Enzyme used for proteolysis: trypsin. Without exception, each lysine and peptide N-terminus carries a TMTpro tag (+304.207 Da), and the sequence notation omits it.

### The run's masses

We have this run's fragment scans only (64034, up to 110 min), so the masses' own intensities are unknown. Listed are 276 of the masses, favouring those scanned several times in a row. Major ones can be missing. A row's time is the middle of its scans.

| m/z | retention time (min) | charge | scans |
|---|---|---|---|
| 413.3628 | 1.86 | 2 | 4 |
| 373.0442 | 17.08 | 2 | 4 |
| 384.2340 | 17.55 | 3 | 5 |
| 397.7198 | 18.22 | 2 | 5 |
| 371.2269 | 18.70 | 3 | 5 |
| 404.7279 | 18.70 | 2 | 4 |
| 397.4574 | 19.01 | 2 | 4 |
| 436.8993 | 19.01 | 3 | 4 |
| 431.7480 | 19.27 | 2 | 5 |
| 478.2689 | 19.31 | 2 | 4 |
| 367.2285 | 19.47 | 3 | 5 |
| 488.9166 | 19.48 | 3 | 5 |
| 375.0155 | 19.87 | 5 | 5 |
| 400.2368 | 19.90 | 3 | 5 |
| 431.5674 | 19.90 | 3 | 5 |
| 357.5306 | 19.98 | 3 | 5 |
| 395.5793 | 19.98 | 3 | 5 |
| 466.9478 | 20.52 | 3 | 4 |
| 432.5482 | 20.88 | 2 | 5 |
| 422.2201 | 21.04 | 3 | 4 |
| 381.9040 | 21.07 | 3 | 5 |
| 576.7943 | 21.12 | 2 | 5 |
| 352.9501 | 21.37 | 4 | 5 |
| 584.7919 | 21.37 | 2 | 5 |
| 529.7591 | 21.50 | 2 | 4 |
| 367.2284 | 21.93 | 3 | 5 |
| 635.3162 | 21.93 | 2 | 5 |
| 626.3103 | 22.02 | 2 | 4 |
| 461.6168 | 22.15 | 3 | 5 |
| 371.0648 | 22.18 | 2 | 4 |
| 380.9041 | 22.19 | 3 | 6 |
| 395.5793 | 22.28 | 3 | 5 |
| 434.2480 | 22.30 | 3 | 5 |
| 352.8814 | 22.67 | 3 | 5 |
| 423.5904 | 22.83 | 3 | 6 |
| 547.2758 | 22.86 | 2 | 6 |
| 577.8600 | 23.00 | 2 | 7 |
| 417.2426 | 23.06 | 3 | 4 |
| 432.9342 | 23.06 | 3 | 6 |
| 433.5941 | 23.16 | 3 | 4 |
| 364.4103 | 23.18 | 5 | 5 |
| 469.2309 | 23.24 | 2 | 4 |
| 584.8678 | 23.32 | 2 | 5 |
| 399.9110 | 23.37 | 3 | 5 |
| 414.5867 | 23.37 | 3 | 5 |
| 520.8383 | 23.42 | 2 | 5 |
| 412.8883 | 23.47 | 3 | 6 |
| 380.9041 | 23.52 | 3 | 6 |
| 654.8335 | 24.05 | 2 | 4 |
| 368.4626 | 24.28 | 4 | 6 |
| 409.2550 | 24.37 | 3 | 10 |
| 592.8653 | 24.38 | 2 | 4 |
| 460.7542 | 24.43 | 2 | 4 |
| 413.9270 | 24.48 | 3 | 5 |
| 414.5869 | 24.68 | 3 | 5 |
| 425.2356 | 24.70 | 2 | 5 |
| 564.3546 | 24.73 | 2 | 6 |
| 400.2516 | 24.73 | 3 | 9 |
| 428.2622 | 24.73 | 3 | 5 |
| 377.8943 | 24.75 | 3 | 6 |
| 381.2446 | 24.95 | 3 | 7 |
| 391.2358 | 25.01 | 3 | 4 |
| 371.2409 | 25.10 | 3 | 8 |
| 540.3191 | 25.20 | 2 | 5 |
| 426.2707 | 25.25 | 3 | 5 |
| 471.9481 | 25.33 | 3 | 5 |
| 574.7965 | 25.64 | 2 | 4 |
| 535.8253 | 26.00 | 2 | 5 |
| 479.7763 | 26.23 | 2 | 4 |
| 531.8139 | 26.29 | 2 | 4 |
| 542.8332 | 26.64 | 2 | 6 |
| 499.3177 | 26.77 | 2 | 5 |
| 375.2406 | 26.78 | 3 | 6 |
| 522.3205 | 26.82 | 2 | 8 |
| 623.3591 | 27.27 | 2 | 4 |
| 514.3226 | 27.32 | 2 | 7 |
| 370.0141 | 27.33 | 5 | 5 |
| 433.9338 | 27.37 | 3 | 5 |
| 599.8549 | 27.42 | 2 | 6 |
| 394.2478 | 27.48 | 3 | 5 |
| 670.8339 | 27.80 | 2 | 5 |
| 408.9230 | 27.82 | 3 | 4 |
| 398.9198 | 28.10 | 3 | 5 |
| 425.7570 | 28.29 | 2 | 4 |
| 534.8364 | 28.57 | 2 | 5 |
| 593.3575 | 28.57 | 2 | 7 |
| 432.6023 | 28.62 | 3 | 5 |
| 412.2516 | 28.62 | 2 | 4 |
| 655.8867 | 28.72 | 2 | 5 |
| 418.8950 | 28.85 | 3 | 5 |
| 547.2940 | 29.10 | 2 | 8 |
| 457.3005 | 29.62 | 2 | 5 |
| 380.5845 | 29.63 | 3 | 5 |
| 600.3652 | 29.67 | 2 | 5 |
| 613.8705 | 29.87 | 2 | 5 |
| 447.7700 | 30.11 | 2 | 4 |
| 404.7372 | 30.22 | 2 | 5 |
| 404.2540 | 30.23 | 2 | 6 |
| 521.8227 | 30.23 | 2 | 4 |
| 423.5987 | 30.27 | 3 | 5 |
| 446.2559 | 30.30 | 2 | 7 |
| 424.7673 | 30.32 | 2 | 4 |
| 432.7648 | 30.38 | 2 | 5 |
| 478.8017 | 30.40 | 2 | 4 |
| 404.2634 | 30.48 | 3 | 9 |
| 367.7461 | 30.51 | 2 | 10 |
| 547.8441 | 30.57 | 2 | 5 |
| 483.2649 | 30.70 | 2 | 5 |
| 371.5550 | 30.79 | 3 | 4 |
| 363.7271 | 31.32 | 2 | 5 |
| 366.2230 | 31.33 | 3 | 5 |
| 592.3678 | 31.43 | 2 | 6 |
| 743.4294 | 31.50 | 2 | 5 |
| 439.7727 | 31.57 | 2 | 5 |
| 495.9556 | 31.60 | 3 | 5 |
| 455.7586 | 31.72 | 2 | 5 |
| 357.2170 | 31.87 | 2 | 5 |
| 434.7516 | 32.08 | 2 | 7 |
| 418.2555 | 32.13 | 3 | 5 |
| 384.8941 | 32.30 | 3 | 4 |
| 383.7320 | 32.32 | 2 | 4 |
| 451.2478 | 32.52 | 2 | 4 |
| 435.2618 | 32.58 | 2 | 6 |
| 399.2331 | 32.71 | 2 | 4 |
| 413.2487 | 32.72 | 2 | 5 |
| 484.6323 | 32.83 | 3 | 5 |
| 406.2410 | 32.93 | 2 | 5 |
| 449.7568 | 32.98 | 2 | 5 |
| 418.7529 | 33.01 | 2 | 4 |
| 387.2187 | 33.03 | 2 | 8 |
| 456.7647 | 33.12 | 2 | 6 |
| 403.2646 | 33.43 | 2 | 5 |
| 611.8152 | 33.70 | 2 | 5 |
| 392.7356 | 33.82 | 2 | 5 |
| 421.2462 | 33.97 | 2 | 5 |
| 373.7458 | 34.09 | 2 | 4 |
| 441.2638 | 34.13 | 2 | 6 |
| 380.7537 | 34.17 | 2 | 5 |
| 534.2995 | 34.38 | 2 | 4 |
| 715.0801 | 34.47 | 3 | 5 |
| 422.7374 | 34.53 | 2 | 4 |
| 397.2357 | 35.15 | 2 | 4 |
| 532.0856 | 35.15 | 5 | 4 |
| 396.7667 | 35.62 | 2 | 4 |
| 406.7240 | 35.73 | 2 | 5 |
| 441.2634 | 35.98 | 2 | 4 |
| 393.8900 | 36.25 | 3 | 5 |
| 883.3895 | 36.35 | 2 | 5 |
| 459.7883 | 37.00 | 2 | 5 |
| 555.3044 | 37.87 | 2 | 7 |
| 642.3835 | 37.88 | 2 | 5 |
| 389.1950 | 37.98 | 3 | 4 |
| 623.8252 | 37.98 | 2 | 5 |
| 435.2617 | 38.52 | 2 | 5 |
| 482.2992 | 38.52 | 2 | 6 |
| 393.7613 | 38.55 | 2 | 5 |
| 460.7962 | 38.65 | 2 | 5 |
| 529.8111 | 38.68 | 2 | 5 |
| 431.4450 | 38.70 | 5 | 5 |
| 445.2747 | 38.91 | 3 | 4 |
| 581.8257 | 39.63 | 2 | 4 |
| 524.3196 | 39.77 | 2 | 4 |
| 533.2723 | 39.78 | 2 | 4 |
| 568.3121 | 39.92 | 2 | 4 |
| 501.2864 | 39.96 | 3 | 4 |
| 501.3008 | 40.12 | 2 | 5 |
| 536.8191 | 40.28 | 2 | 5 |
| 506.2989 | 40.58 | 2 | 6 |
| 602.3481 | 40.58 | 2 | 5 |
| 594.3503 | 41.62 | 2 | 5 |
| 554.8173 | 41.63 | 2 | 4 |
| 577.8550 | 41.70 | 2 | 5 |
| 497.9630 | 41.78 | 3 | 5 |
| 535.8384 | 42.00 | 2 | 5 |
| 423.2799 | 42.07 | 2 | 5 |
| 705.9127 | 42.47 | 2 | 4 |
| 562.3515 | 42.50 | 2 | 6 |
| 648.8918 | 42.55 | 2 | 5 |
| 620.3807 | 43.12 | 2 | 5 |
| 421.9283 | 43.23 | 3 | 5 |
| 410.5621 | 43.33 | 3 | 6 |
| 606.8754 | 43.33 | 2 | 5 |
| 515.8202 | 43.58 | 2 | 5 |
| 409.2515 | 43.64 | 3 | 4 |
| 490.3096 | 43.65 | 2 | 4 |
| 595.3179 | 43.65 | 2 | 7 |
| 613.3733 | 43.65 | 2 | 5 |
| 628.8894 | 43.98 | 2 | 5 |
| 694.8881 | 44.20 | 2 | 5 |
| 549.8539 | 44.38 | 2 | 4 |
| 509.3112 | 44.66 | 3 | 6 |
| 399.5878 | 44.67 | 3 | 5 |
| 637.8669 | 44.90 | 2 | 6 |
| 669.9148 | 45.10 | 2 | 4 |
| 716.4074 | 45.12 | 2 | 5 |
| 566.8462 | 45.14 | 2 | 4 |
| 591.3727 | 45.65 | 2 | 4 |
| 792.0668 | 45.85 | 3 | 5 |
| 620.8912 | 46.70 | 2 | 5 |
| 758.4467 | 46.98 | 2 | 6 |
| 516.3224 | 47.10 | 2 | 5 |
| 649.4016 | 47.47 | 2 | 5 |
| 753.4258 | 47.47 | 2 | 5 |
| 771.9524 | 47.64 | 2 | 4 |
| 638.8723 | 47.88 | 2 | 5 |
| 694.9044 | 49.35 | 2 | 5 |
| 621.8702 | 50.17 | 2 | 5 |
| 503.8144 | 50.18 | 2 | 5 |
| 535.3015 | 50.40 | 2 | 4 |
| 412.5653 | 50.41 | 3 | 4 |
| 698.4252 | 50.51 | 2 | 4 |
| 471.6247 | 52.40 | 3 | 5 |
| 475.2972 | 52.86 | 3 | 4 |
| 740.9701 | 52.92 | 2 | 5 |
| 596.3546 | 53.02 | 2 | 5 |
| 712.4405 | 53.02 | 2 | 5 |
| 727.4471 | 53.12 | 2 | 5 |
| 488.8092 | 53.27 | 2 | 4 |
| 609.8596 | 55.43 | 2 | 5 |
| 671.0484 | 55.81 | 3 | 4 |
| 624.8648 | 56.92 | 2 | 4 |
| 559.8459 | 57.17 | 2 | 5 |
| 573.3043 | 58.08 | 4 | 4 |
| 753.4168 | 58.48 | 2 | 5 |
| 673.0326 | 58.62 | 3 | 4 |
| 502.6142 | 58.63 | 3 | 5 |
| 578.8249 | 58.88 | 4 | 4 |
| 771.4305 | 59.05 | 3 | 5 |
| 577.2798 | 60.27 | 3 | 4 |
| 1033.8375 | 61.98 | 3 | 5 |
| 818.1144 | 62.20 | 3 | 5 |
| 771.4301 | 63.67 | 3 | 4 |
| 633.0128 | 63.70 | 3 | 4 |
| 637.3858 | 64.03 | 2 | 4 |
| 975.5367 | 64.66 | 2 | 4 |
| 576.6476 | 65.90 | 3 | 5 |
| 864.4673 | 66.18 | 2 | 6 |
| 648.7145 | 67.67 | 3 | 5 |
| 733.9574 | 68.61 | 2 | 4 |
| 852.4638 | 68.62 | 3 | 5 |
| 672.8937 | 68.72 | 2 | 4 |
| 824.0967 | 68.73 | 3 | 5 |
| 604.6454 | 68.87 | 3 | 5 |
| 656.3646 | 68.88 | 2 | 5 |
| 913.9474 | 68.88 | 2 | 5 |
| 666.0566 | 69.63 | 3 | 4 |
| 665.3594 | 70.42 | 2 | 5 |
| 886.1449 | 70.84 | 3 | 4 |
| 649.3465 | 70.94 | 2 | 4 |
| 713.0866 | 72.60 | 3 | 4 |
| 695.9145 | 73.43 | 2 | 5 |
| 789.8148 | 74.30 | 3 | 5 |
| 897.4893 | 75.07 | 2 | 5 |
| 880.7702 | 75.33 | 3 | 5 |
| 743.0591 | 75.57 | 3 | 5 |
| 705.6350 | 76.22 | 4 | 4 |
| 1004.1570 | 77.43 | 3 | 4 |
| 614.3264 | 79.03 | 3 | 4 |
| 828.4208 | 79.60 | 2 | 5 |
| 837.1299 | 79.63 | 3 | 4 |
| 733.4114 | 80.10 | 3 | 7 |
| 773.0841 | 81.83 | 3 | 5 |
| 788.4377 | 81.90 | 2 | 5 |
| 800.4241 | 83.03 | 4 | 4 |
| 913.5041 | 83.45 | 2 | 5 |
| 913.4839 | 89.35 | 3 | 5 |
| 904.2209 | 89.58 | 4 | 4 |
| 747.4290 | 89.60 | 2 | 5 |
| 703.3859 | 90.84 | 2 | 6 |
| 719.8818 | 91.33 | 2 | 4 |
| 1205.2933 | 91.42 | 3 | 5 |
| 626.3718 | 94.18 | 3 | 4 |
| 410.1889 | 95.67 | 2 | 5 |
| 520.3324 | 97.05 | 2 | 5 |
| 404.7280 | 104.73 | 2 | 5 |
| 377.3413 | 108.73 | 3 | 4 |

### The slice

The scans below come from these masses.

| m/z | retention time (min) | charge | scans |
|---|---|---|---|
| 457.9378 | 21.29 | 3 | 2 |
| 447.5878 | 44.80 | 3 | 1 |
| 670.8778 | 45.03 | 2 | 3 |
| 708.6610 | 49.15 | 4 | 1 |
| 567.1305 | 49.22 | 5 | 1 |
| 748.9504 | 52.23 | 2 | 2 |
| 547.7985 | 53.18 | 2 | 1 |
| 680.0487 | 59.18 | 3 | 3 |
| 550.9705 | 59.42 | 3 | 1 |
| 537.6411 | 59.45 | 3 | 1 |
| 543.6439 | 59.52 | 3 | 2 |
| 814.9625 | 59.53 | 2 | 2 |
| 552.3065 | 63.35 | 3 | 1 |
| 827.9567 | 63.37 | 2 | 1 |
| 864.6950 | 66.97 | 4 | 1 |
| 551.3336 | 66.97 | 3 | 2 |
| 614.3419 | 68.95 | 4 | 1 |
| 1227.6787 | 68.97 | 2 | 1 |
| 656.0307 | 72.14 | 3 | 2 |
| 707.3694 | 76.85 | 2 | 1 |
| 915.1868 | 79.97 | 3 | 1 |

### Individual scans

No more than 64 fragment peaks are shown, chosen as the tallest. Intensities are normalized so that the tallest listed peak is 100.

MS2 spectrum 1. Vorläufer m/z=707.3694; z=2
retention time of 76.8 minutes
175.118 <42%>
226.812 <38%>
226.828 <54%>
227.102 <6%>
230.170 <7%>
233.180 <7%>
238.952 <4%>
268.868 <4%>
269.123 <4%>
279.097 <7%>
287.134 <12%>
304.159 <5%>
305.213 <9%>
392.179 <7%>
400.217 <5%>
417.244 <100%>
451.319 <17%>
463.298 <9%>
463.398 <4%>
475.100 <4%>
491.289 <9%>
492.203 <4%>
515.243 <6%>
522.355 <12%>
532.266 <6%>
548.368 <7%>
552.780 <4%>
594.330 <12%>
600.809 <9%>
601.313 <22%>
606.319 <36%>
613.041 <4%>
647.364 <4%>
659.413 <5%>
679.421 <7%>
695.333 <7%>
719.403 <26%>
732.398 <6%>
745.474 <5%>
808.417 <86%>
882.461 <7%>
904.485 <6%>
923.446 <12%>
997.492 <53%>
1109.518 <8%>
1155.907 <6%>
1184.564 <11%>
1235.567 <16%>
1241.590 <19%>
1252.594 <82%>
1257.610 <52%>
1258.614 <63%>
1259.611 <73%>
Candidates, best first:
* WDLYDIER - confident, 99%
Fragment matches: 175.118 = y1 | 279.097 = int YD | 287.134 = y2-NH3 | 304.159 = y2 | 305.213 = intact tag | 392.179 = int DLY | 400.217 = y3-NH3 | 417.244 = y3 | 463.298 = a1 | 491.289 = b1 | 515.243 = y4-NH3 | 532.266 = y4 | 606.319 = b2 | 695.333 = y5 | 719.403 = b3 | 808.417 = y6 | 882.461 = b4 | 923.446 = y7 | 997.492 = b5

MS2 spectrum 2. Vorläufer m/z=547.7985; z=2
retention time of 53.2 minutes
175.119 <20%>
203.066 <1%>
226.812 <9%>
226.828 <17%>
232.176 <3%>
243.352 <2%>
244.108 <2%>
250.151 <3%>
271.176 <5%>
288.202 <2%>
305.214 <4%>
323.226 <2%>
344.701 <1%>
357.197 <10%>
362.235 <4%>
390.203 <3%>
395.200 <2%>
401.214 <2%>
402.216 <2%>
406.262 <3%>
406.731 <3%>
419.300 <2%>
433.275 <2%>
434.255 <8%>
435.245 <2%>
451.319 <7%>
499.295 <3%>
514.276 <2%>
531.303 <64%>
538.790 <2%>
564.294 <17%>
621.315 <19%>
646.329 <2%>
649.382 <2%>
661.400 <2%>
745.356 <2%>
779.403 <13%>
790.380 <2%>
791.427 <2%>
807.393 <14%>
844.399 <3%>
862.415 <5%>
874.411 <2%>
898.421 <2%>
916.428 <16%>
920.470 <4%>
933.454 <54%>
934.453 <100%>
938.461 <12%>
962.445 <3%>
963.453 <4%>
Candidates, best first:
* GSDGWLR - confident, 98%
Fragment matches: 175.119 = y1 | 271.176 = y2-NH3 | 288.202 = y2 | 305.214 = intact tag | 362.235 = b1 | 514.276 = y4-NH3 | 531.303 = y4 | 538.790 = p-H2O++ | 564.294 = b3 | 621.315 = b4 | 646.329 = y5 | 779.403 = a5 | 807.393 = b5 | 920.470 = b6

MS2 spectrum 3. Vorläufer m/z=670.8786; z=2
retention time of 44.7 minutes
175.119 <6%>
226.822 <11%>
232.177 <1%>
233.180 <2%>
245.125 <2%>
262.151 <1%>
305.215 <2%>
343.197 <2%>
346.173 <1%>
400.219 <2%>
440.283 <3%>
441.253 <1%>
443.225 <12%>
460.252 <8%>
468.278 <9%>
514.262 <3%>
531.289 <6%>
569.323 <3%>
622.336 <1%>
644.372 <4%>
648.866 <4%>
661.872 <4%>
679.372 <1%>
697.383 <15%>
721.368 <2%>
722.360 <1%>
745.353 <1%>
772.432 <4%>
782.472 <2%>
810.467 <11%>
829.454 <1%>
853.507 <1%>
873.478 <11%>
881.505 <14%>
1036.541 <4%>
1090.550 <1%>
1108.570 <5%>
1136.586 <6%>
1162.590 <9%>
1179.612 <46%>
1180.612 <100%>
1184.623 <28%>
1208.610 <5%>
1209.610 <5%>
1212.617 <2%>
Candidates, best first:
* YTQIAPTSR - confident, 99%
Fragment matches: 175.119 = y1 | 245.125 = y2-NH3 | 262.151 = y2 | 305.215 = intact tag | 343.197 = int TQI | 346.173 = y3-NH3 | 440.283 = a1 | 443.225 = y4-NH3 | 460.252 = y4 | 468.278 = b1 | 514.262 = y5-NH3 | 531.289 = y5 | 569.323 = b2 | 644.372 = y6 | 661.872 = p-H2O++ | 679.372 = b3-H2O | 697.383 = b3 | 772.432 = y7 | 782.472 = a4 | 810.467 = b4 | 853.507 = a5 | 873.478 = y8 | 881.505 = b5

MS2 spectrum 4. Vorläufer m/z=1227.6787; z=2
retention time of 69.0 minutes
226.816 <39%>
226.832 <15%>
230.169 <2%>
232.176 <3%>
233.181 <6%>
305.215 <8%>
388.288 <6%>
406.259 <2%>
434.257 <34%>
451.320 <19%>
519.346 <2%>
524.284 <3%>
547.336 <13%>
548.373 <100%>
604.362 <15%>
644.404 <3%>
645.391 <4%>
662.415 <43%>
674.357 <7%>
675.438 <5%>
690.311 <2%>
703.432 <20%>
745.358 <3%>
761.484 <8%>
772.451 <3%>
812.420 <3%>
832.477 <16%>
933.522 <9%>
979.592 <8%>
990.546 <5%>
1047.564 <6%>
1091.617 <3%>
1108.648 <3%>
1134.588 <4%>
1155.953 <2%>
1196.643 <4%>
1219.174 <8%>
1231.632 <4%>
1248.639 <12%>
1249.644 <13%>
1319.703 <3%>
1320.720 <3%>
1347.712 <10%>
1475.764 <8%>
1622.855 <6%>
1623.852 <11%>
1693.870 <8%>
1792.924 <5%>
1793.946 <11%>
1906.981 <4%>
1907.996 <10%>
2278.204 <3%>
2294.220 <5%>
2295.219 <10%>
Candidates, best first:
* EIGVETGGSNVQFAVNPK - confident, 99%
Fragment matches: 305.215 = intact tag | 406.259 = a1 | 434.257 = b1 | 451.320 = y1 | 519.346 = a2 | 547.336 = b2 | 548.373 = y2 | 604.362 = b3 | 644.404 = y3-H2O | 645.391 = y3-NH3 | 662.415 = y3 | 675.438 = a4 | 703.432 = b4 | 761.484 = y4 | 832.477 = b5 | 933.522 = b6 | 979.592 = y6 | 990.546 = b7 | 1047.564 = b8 | 1134.588 = b9 | 1219.174 = p-NH3++ | 1248.639 = b10 | 1249.644 = b10 isotope | 1347.712 = b11 | 1475.764 = b12 | 1693.870 = b14 | 1792.924 = b15 | 1906.981 = b16 | 1907.996 = y16

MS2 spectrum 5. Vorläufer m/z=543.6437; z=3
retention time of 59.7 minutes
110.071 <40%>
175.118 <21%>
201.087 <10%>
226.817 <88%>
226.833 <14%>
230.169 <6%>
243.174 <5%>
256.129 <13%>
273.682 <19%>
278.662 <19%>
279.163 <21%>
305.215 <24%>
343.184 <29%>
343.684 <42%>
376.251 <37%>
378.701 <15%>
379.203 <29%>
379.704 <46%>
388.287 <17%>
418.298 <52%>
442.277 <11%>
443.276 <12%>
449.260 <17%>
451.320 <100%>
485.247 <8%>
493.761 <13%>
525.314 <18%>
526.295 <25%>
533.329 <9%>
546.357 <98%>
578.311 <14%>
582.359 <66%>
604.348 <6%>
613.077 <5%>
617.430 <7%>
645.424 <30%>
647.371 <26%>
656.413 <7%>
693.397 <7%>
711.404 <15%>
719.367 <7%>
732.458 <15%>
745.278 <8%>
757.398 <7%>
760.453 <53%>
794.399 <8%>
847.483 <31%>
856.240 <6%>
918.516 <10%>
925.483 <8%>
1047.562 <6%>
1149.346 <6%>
Candidates, best first:
* IQVSDAEMK - confident, 99%
Fragment matches: 305.215 = intact tag | 418.298 = b1 | 451.320 = y1 | 546.357 = b2 | 582.359 = y2 | 617.430 = a3 | 645.424 = b3 | 693.397 = y3-H2O | 711.404 = y3 | 732.458 = b4 | 847.483 = b5 | 918.516 = b6 | 1047.562 = b7

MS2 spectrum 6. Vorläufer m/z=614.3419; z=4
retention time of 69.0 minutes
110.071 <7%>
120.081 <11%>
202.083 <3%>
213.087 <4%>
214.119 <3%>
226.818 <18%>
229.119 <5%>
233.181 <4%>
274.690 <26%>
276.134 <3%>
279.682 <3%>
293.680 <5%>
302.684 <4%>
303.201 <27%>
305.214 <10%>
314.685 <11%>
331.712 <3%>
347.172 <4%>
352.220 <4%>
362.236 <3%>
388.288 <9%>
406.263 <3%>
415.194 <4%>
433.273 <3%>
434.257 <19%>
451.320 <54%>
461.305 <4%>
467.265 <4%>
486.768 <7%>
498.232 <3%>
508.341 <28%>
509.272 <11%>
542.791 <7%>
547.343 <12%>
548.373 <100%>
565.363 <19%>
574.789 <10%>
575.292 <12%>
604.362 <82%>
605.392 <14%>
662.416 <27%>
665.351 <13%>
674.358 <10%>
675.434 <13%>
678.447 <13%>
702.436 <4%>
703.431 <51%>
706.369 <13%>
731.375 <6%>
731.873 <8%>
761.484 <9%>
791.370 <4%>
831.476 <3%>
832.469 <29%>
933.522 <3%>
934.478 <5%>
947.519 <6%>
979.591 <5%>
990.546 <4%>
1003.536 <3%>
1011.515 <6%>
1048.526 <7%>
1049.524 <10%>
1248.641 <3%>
The same neutral mass as scan 4, in a different charge state and at about the same time. The peaks in common include scan 4's b6, b7, b10, y1, y2, y3, y4 and y6.
Candidates, best first:
* EIGVETGGSNVQFAVNPK - confident, 99%
Fragment matches: 120.081 = F immonium | 202.083 = int SN | 214.119 = int NV | 229.119 = int VE | 274.690 = y2++ | 276.134 = int QF | 305.214 = intact tag | 331.712 = y3++ | 347.172 = int QFA | 406.263 = a1 | 434.257 = b1 | 451.320 = y1 | 547.343 = b2 | 548.373 = y2 | 604.362 = b3 | 662.416 = y3 | 675.434 = a4 | 703.431 = b4 | 761.484 = y4 | 832.469 = b5 | 933.522 = b6 | 979.591 = y6 | 990.546 = b7 | 1248.641 = b10

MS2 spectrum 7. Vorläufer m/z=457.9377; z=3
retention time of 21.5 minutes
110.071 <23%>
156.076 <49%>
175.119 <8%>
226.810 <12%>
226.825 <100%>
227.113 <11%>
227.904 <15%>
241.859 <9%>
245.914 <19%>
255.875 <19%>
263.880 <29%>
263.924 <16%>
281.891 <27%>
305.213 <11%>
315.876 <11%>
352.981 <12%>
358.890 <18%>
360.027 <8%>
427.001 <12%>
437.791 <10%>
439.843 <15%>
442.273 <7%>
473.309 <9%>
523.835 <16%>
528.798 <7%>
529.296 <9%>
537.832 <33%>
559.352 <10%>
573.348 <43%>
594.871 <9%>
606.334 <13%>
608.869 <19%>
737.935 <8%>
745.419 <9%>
Candidates, best first:
* HKAEAAH - confident, 99%
Fragment matches: 110.071 = H immonium | 156.076 = y1 | 227.113 = y2 | 305.213 = intact tag | 437.791 = b2++ | 442.273 = b1 | 473.309 = b3++ | 537.832 = b4++ | 573.348 = b5++ | 608.869 = b6++

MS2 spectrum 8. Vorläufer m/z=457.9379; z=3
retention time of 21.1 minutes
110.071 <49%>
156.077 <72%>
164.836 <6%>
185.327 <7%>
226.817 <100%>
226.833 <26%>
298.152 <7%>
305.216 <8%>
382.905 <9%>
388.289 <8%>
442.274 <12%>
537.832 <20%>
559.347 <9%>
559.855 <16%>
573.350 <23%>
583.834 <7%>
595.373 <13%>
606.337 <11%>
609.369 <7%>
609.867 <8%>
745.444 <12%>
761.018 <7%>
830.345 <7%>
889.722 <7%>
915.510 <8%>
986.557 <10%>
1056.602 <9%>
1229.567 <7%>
Same precursor as scan 7 and at about the same time. The peaks in common include scan 7's b1, b4++, b5++ and y1.
Candidates, best first:
* HKAEAAH - probable, 95%
Fragment matches: 110.071 = H immonium | 156.077 = y1 | 298.152 = y3 | 305.216 = intact tag | 442.274 = b1 | 537.832 = b4++ | 573.350 = b5++

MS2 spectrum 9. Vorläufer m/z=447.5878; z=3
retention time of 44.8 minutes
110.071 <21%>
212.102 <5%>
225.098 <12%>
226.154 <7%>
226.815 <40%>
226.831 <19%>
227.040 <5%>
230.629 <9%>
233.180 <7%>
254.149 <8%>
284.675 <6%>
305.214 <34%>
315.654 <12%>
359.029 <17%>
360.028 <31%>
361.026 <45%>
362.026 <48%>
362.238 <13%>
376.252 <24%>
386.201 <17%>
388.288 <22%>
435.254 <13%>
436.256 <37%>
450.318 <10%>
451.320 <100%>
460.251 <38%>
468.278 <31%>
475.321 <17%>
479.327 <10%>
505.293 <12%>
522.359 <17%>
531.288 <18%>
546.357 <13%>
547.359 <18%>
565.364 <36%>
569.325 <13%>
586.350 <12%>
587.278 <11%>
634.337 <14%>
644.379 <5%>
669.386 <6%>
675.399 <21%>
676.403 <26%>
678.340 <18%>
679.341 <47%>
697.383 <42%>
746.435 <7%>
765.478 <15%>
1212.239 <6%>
Same neutral mass as scan 3, in a different charge state and at about the same time. Recurring here: that scan's b1, b2, b3, y4, y5 and y6.
Candidates, best first:
* YTQIAPTSR - confident, 98%
Fragment matches: 230.629 = y4++ | 305.214 = intact tag | 460.251 = y4 | 468.278 = b1 | 531.288 = y5 | 569.325 = b2 | 644.379 = y6 | 669.386 = a3 | 697.383 = b3

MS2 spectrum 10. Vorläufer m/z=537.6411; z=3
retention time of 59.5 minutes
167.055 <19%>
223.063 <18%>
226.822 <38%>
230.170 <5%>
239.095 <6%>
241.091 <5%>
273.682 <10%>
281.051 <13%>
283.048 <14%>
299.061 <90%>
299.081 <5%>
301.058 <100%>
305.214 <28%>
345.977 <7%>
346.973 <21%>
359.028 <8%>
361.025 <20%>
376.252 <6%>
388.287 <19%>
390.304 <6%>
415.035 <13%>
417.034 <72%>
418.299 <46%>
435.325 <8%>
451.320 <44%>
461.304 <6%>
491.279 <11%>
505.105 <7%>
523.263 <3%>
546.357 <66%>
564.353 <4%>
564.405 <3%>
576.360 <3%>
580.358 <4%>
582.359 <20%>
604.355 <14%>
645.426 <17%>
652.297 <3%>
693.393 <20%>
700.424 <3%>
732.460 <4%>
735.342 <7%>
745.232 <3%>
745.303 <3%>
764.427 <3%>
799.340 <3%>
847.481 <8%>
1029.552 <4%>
Against scan 5, this peptide measures about 18.01 Da lighter. Recurring here: that scan's b1, b2, b3, b4, b5, y1 and y2. Shifted by that mass: scan 5's b7 to 1029.552, y3 to 693.393.
Candidates, best first:
* IQVSDAE[Dehydrated]MK - probable, 90%
Fragment matches: 305.214 = intact tag | 390.304 = a1 | 418.299 = b1 | 451.320 = y1 | 546.357 = b2 | 564.353 = y2-H2O | 582.359 = y2 | 645.426 = b3 | 693.393 = y3 | 732.460 = b4 | 764.427 = y4 | 847.481 = b5 | 1029.552 = b7

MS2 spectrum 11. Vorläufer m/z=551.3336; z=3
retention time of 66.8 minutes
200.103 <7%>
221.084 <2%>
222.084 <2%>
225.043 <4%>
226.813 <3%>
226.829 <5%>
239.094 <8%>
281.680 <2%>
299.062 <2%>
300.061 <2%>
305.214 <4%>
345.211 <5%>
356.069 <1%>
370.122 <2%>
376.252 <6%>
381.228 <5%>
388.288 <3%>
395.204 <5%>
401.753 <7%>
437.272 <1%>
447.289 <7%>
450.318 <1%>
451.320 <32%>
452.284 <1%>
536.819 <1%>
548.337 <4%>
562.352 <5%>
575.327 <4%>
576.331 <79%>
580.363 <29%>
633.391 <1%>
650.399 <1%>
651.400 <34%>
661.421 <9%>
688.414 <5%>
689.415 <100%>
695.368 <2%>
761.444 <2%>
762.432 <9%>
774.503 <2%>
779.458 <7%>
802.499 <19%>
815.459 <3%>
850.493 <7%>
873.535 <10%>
Candidates, best first:
* AAEIIAQAEK - confident, 99%
Fragment matches: 200.103 = int AQ | 281.680 = y2-H2O++ | 305.214 = intact tag | 376.252 = b1 | 381.228 = y4-H2O++ | 447.289 = b2 | 451.320 = y1 | 548.337 = a3 | 562.352 = y2-H2O | 576.331 = b3 | 580.363 = y2 | 633.391 = y3-H2O | 651.400 = y3 | 661.421 = a4 | 689.415 = b4 | 761.444 = y4-H2O | 762.432 = y4-NH3 | 774.503 = a5 | 779.458 = y4 | 802.499 = b5 | 850.493 = y5 | 873.535 = b6

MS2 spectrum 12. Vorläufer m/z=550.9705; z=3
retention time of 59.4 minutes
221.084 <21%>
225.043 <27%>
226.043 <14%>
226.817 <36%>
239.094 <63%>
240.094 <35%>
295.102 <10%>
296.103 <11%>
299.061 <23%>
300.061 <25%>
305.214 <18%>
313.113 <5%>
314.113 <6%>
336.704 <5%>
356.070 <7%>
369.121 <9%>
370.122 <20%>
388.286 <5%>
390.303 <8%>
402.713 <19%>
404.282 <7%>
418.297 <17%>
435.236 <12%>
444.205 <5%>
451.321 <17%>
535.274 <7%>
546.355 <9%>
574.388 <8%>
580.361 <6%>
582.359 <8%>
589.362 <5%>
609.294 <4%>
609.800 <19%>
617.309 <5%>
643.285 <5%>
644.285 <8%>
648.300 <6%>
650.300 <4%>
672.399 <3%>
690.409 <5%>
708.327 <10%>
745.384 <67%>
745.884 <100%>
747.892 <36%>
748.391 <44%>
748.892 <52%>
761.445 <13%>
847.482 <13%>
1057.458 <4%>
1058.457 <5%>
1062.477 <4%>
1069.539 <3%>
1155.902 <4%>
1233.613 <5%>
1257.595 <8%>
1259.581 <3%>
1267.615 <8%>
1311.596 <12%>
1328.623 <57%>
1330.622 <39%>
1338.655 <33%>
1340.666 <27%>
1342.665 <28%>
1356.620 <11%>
Candidates, best first:
* IQVSDAEMK with a sodium ion in place of a proton (+21.982 Da) (unlocalised) - unlikely, 30%
Fragment matches: 305.214 = intact tag | 390.303 = a1 | 402.713 = y4++ | 418.297 = b1 | 451.321 = y1 | 546.355 = b2 | 582.359 = y2 | 617.309 = y8++ | 847.482 = b5 | 1069.539 = b7 | 1233.613 = y8

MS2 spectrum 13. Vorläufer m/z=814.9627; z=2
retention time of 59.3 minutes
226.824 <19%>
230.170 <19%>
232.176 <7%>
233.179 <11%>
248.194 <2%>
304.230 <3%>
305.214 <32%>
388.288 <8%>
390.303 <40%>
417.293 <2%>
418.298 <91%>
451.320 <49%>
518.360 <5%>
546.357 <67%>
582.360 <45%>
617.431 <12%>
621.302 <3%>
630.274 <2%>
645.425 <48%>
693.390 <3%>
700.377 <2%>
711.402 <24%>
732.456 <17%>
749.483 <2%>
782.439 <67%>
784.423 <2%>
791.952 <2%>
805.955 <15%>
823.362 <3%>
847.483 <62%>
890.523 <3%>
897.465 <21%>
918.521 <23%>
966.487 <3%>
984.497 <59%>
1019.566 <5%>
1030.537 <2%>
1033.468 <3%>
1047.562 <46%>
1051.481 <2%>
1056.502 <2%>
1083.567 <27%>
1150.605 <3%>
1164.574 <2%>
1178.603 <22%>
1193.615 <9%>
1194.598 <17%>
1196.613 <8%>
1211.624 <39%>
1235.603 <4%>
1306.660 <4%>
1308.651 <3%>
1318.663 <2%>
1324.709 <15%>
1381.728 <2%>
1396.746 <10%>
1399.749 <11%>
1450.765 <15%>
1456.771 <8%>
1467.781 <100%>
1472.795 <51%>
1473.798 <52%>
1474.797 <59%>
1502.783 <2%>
The same neutral mass as scan 5, at another charge and at about the same time. Recurring here: that scan's b3, b4, b5, b6, b7, y1, y2 and y3.
Candidates, best first:
* IQVSDAEMK - confident, 99%
Fragment matches: 305.214 = intact tag | 390.303 = a1 | 418.298 = b1 | 451.320 = y1 | 518.360 = a2 | 546.357 = b2 | 582.360 = y2 | 617.431 = a3 | 645.425 = b3 | 693.390 = y3-H2O | 711.402 = y3 | 732.456 = b4 | 782.439 = y4 | 805.955 = p-H2O++ | 847.483 = b5 | 890.523 = a6 | 897.465 = y5 | 918.521 = b6 | 966.487 = y6-H2O | 984.497 = y6 | 1019.566 = a7 | 1030.537 = b7-NH3 | 1047.562 = b7 | 1083.567 = y7 | 1150.605 = a8 | 1178.603 = b8 | 1193.615 = y8-H2O | 1194.598 = y8-NH3 | 1211.624 = y8

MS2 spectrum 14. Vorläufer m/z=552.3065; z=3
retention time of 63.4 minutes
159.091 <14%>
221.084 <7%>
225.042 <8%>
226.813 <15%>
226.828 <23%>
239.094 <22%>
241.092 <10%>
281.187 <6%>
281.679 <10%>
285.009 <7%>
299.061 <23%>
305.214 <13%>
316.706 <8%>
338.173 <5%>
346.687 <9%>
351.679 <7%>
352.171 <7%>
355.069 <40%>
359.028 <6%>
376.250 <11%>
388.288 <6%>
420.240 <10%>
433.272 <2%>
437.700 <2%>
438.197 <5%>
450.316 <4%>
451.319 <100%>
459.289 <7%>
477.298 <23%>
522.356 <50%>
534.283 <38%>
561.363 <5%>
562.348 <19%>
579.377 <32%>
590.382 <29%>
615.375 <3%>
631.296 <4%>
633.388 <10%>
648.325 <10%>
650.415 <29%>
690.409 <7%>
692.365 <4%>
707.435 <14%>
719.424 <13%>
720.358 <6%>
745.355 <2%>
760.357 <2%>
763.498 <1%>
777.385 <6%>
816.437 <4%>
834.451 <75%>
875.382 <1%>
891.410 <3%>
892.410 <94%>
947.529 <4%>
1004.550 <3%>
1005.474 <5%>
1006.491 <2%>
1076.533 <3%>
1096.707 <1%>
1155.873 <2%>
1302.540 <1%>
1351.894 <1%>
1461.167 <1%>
Candidates, best first:
* DNWGDLAQK - confident, 99%
Fragment matches: 159.091 = W immonium | 281.679 = y2-NH3++ | 305.214 = intact tag | 420.240 = b1 | 451.319 = y1 | 534.283 = b2 | 561.363 = y2-H2O | 562.348 = y2-NH3 | 579.377 = y2 | 633.388 = y3-NH3 | 650.415 = y3 | 692.365 = a3 | 720.358 = b3 | 760.357 = b4-NH3 | 763.498 = y4 | 777.385 = b4 | 875.382 = b5-NH3 | 892.410 = b5 | 1076.533 = b7
Likely co-fragmented peptide: ATLEDLGQAK, 3+, precursor 551.99. Ions: 477.298 = b2 | 522.356 = y2 | 590.382 = b3 | 707.435 = y4 | 719.424 = b4 | 834.451 = b5 | 947.529 = b6 | 1004.550 = b7

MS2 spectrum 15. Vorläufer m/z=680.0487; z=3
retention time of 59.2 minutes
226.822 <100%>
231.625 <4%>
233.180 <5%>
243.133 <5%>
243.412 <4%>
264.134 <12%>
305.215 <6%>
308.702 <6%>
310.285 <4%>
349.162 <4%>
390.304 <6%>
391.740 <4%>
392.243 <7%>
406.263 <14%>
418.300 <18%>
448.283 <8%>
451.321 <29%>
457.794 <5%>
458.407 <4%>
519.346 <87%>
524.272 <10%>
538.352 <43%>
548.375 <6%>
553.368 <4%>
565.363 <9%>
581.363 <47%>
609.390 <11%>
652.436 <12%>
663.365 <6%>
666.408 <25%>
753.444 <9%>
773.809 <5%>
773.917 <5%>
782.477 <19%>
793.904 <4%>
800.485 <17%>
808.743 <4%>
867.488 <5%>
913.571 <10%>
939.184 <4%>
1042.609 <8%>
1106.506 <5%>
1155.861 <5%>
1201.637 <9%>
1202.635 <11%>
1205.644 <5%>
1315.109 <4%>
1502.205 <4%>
Candidates, best first:
* TLPPSLEENSGASK - confident, 99%
Fragment matches: 243.133 = int LE | 305.215 = intact tag | 406.263 = b1 | 451.321 = y1 | 519.346 = b2 | 524.272 = int PPSLE | 538.352 = y2 | 609.390 = y3 | 666.408 = y4 | 753.444 = y5 | 782.477 = b5-H2O | 800.485 = b5 | 867.488 = y6 | 913.571 = b6 | 1042.609 = b7

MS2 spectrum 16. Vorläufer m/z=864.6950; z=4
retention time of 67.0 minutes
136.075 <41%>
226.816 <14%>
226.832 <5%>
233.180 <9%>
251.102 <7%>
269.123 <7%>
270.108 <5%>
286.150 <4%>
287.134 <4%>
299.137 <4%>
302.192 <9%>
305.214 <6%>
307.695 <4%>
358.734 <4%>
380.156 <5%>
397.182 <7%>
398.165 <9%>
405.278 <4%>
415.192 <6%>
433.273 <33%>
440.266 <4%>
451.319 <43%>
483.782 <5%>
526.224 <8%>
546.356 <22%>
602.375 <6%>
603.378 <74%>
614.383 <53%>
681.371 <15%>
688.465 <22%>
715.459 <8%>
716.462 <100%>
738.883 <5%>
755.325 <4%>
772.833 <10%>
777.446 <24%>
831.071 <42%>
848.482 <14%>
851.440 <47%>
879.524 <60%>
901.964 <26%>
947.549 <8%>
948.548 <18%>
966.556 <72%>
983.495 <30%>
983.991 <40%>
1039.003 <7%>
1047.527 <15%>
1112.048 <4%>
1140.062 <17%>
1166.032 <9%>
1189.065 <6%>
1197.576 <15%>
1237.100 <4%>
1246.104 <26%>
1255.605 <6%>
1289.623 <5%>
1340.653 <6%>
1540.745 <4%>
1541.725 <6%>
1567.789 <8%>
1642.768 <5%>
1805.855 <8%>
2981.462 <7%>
Candidates, best first:
* QIGIYSPNGQQYTPQDREQ[Deamidated]VAYYK - probable, 95%
Fragment matches: 136.075 = Y immonium | 251.102 = int YS | 269.123 = int PNG | 286.150 = int RE | 305.214 = intact tag | 307.695 = y2++ | 397.182 = int PNGQ | 405.278 = a1 | 415.192 = int REQ[Deamidated] | 433.273 = b1 | 451.319 = y1 | 546.356 = b2 | 603.378 = b3 | 614.383 = y2 | 681.371 = y8++ | 688.465 = a4 | 716.462 = b4 | 738.883 = y9++ | 755.325 = int PQDREQ[Deamidated] | 777.446 = y3 | 848.482 = y4 | 851.440 = y11++ | 879.524 = b5 | 901.964 = y12++ | 947.549 = y5 | 948.548 = b6-H2O | 966.556 = b6 | 983.495 = y13++ | 983.991 = y13++ isotope | 1039.003 = y14-NH3++ | 1047.527 = y14++ | 1140.062 = y16++ | 1237.100 = y18-NH3++ | 1246.104 = b19-H2O++

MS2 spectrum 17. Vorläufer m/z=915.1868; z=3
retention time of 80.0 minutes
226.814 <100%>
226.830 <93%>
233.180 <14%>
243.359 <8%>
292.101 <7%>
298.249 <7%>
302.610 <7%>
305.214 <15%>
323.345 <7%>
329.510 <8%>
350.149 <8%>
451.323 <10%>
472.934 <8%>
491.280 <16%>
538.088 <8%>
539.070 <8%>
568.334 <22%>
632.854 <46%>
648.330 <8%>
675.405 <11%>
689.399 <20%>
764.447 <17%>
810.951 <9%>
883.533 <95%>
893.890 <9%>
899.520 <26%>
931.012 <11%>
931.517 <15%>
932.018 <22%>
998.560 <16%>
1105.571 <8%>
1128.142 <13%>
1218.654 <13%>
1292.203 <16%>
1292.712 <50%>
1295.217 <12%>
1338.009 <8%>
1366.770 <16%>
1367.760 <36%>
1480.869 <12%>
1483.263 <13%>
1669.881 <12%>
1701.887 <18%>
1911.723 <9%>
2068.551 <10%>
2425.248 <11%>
Candidates, best first:
* GEPKDELPTGIDPLTLNAVR - probable, 90%
Fragment matches: 305.214 = intact tag | 491.280 = b2 | 568.334 = b5++ | 632.854 = b6++ | 689.399 = b7++ | 883.533 = y8 | 931.012 = b12++ | 931.517 = b12++ isotope | 932.018 = b12++ 2nd isotope | 998.560 = y9 | 1366.770 = y13

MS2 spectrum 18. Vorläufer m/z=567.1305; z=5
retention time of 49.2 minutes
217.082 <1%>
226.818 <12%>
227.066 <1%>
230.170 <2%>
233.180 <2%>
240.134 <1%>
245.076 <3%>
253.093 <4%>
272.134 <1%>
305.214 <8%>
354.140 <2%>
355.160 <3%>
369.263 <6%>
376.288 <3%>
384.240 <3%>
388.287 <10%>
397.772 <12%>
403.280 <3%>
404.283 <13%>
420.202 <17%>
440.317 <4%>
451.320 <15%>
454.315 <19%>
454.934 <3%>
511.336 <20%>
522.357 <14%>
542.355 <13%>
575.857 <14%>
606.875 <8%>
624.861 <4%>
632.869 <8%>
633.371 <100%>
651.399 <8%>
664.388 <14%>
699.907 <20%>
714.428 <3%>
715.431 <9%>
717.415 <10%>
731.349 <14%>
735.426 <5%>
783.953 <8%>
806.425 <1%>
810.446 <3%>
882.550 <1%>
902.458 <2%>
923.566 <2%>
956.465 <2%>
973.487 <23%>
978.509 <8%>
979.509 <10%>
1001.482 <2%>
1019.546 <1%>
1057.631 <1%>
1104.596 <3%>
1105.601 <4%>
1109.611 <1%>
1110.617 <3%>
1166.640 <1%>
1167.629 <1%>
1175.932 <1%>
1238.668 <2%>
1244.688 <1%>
Candidates, best first:
* KGLNEDPAADEKEAK - confident, 99%
Fragment matches: 217.082 = int ED-CO | 227.066 = int ED-H2O | 240.134 = int PAA | 245.076 = int ED | 305.214 = intact tag | 355.160 = int DPAA | 369.263 = b1++ | 397.772 = b2++ | 451.320 = y1 | 454.315 = b3++ | 511.336 = b4++ | 522.357 = y2 | 542.355 = y4++ | 575.857 = b5++ | 606.875 = y5++ | 624.861 = b6-NH3++ | 633.371 = b6++ | 651.399 = y3 | 664.388 = y6++ | 699.907 = y7++ | 717.415 = b8++ | 735.426 = y8++ | 783.953 = y9++ | 806.425 = int DEKE | 810.446 = b10++ | 1019.546 = y13++

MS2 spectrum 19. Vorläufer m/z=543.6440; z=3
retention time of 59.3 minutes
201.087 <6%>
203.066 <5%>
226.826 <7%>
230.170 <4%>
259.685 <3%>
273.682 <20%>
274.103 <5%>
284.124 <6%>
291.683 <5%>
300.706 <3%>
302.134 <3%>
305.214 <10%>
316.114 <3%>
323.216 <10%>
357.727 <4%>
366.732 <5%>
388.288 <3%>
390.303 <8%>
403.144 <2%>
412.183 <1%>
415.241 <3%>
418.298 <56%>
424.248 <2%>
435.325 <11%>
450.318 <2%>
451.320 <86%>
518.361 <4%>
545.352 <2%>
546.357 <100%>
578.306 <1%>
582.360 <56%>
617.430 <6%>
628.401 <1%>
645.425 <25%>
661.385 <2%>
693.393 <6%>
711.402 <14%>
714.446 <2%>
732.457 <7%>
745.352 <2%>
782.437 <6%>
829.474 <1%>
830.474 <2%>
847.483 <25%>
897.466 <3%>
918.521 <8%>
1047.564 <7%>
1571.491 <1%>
Same neutral mass as scan 13, at another charge and at about the same time. The peaks in common include scan 13's b5, b6, b7, y1, y2, y3, y4 and y5.
Candidates, best first:
* IQVSDAEMK - confident, 99%
Fragment matches: 201.087 = int AE | 203.066 = int SD | 274.103 = int SDA | 284.124 = int VSD-H2O | 291.683 = y2++ | 302.134 = int VSD | 305.214 = intact tag | 316.114 = int DAE | 390.303 = a1 | 403.144 = int SDAE | 418.298 = b1 | 451.320 = y1 | 518.361 = a2 | 546.357 = b2 | 582.360 = y2 | 617.430 = a3 | 628.401 = b3-NH3 | 645.425 = b3 | 693.393 = y3-H2O | 711.402 = y3 | 714.446 = b4-H2O | 732.457 = b4 | 782.437 = y4 | 829.474 = b5-H2O | 847.483 = b5 | 897.466 = y5 | 918.521 = b6 | 1047.564 = b7

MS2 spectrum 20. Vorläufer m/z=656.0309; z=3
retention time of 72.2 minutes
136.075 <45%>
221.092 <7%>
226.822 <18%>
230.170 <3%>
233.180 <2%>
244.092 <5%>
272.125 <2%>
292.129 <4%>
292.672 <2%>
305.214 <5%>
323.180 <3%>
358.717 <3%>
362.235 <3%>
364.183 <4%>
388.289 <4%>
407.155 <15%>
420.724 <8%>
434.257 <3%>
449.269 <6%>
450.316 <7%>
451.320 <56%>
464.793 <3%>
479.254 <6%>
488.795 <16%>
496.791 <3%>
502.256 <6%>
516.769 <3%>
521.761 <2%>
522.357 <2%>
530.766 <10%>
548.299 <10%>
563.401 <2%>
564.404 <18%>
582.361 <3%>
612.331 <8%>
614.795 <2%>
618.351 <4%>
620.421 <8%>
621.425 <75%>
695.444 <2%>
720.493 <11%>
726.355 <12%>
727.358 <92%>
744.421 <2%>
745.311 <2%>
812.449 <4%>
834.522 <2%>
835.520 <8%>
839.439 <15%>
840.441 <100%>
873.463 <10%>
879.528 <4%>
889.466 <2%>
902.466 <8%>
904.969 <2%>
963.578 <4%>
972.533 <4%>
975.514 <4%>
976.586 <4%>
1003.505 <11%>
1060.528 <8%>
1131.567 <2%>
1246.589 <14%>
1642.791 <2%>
Candidates, best first:
* GSYDLYGADVGLK - confident, 99%
Fragment matches: 136.075 = Y immonium | 221.092 = int YG | 244.092 = int GAD | 272.125 = int DVG | 292.129 = int YGA | 305.214 = intact tag | 362.235 = b1 | 407.155 = int YGAD | 449.269 = b2 | 451.320 = y1 | 564.404 = y2 | 612.331 = b3 | 621.425 = y3 | 720.493 = y4 | 727.358 = b4 | 812.449 = a5 | 835.520 = y5 | 840.441 = b5 | 963.578 = y7 | 975.514 = a6 | 1003.505 = b6 | 1060.528 = b7 | 1131.567 = b8 | 1246.589 = b9

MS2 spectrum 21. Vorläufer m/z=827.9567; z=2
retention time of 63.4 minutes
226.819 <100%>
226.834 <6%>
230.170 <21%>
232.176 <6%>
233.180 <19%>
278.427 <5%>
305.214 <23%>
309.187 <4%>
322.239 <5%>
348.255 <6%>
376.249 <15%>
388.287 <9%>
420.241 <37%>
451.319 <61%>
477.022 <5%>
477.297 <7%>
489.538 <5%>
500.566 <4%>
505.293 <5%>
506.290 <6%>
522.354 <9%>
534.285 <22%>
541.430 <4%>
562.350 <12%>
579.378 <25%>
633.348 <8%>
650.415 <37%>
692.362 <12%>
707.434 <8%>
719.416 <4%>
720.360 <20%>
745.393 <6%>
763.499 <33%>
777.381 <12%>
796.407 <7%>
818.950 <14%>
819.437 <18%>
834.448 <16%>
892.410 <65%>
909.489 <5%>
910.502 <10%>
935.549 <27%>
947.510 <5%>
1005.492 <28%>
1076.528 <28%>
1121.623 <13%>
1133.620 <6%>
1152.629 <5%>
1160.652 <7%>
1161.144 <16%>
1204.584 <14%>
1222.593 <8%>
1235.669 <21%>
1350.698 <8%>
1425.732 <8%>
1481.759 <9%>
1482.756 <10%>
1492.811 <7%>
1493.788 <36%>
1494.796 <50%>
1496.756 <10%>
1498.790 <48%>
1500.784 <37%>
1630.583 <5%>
Same neutral mass as scan 14, at another charge and at about the same time. Recurring here: scan 14's b3, b4, b5, b7, y1, y2, y3 and y4.
Candidates, best first:
* DNWGDLAQK - confident, 99%
Fragment matches: 305.214 = intact tag | 420.241 = b1 | 451.319 = y1 | 506.290 = a2 | 534.285 = b2 | 562.350 = y2-NH3 | 579.378 = y2 | 650.415 = y3 | 692.362 = a3 | 720.360 = b3 | 763.499 = y4 | 777.381 = b4 | 818.950 = p-H2O++ | 819.437 = p-NH3++ | 892.410 = b5 | 935.549 = y6 | 1005.492 = b6 | 1076.528 = b7 | 1121.623 = y7 | 1204.584 = b8 | 1235.669 = y8

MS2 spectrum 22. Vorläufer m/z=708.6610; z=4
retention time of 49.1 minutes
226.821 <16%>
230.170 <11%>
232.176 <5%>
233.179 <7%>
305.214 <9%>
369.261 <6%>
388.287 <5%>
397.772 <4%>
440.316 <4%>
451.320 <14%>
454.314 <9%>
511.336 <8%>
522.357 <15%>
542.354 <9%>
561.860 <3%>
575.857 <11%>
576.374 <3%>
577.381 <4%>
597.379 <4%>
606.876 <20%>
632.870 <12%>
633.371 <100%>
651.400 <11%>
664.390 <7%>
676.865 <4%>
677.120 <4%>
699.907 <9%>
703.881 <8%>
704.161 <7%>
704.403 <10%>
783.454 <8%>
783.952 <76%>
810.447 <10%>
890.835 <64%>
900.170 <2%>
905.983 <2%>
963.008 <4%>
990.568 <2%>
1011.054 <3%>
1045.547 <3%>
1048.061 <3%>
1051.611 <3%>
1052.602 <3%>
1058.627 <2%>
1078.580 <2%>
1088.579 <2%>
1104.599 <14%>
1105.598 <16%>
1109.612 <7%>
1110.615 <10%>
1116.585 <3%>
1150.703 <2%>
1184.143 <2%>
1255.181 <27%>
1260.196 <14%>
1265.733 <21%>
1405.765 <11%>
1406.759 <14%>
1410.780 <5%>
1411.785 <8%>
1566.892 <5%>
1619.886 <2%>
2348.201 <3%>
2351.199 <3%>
Same neutral mass as scan 18, in a different charge state and at about the same time. Shared peaks include that scan's y1, y2, y3, y4++, y5++, y6++, y7++ and y9++.
Candidates, best first:
* KGLNEDPAADEKEAK - confident, 99%
Fragment matches: 305.214 = intact tag | 369.261 = b1++ | 397.772 = b2++ | 451.320 = y1 | 454.314 = b3++ | 511.336 = b4++ | 522.357 = y2 | 542.354 = y4++ | 575.857 = b5++ | 606.876 = y5++ | 633.371 = b6++ | 651.400 = y3 | 664.390 = y6++ | 699.907 = y7++ | 704.161 = p-H2O++++ | 704.403 = p-NH3++++ | 783.952 = y9++ | 810.447 = b10++ | 905.983 = y11++ | 963.008 = y12++ | 1048.061 = y14++ | 1150.703 = b5 | 1265.733 = b6 | 1566.892 = y9 | 1619.886 = b10

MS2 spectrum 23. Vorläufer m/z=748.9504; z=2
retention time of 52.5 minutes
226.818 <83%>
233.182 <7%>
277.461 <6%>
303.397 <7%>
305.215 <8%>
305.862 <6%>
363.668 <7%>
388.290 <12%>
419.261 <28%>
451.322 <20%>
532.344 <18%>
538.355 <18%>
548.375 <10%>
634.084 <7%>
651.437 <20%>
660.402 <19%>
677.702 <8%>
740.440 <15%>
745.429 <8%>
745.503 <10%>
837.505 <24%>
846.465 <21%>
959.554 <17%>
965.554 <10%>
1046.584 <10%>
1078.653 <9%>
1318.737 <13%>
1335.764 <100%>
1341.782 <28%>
Candidates, best first:
* NLQGEISK - confident, 99%
Fragment matches: 305.215 = intact tag | 419.261 = b1 | 451.322 = y1 | 532.344 = b2 | 538.355 = y2 | 651.437 = y3 | 660.402 = b3 | 740.440 = p-NH3++ | 837.505 = y5 | 846.465 = b5 | 959.554 = b6 | 965.554 = y6 | 1046.584 = b7 | 1078.653 = y7

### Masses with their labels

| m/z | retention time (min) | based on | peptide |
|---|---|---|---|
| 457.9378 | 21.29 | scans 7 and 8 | HKAEAAH |
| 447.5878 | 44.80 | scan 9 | YTQIAPTSR |
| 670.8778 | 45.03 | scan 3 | YTQIAPTSR |
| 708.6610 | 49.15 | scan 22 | KGLNEDPAADEKEAK |
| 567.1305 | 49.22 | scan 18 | KGLNEDPAADEKEAK |
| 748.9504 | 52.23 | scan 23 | NLQGEISK |
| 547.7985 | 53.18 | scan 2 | GSDGWLR |
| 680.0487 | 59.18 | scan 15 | TLPPSLEENSGASK |
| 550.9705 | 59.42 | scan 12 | IQVSDAEMK plus a sodium ion in place of a proton (+21.982 Da), site not determined (only a guess) |
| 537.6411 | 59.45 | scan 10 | IQVSDAE[Dehydrated]MK |
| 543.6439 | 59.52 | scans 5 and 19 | IQVSDAEMK |
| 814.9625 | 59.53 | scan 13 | IQVSDAEMK |
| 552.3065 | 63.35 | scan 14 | DNWGDLAQK |
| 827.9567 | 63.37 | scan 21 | DNWGDLAQK |
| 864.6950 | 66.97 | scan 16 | QIGIYSPNGQQYTPQDREQ[Deamidated]VAYYK |
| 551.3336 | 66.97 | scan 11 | AAEIIAQAEK |
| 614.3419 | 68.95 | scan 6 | EIGVETGGSNVQFAVNPK |
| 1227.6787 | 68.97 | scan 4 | EIGVETGGSNVQFAVNPK |
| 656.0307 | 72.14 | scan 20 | GSYDLYGADVGLK |
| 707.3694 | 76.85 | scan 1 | WDLYDIER |
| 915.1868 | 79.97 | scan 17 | GEPKDELPTGIDPLTLNAVR |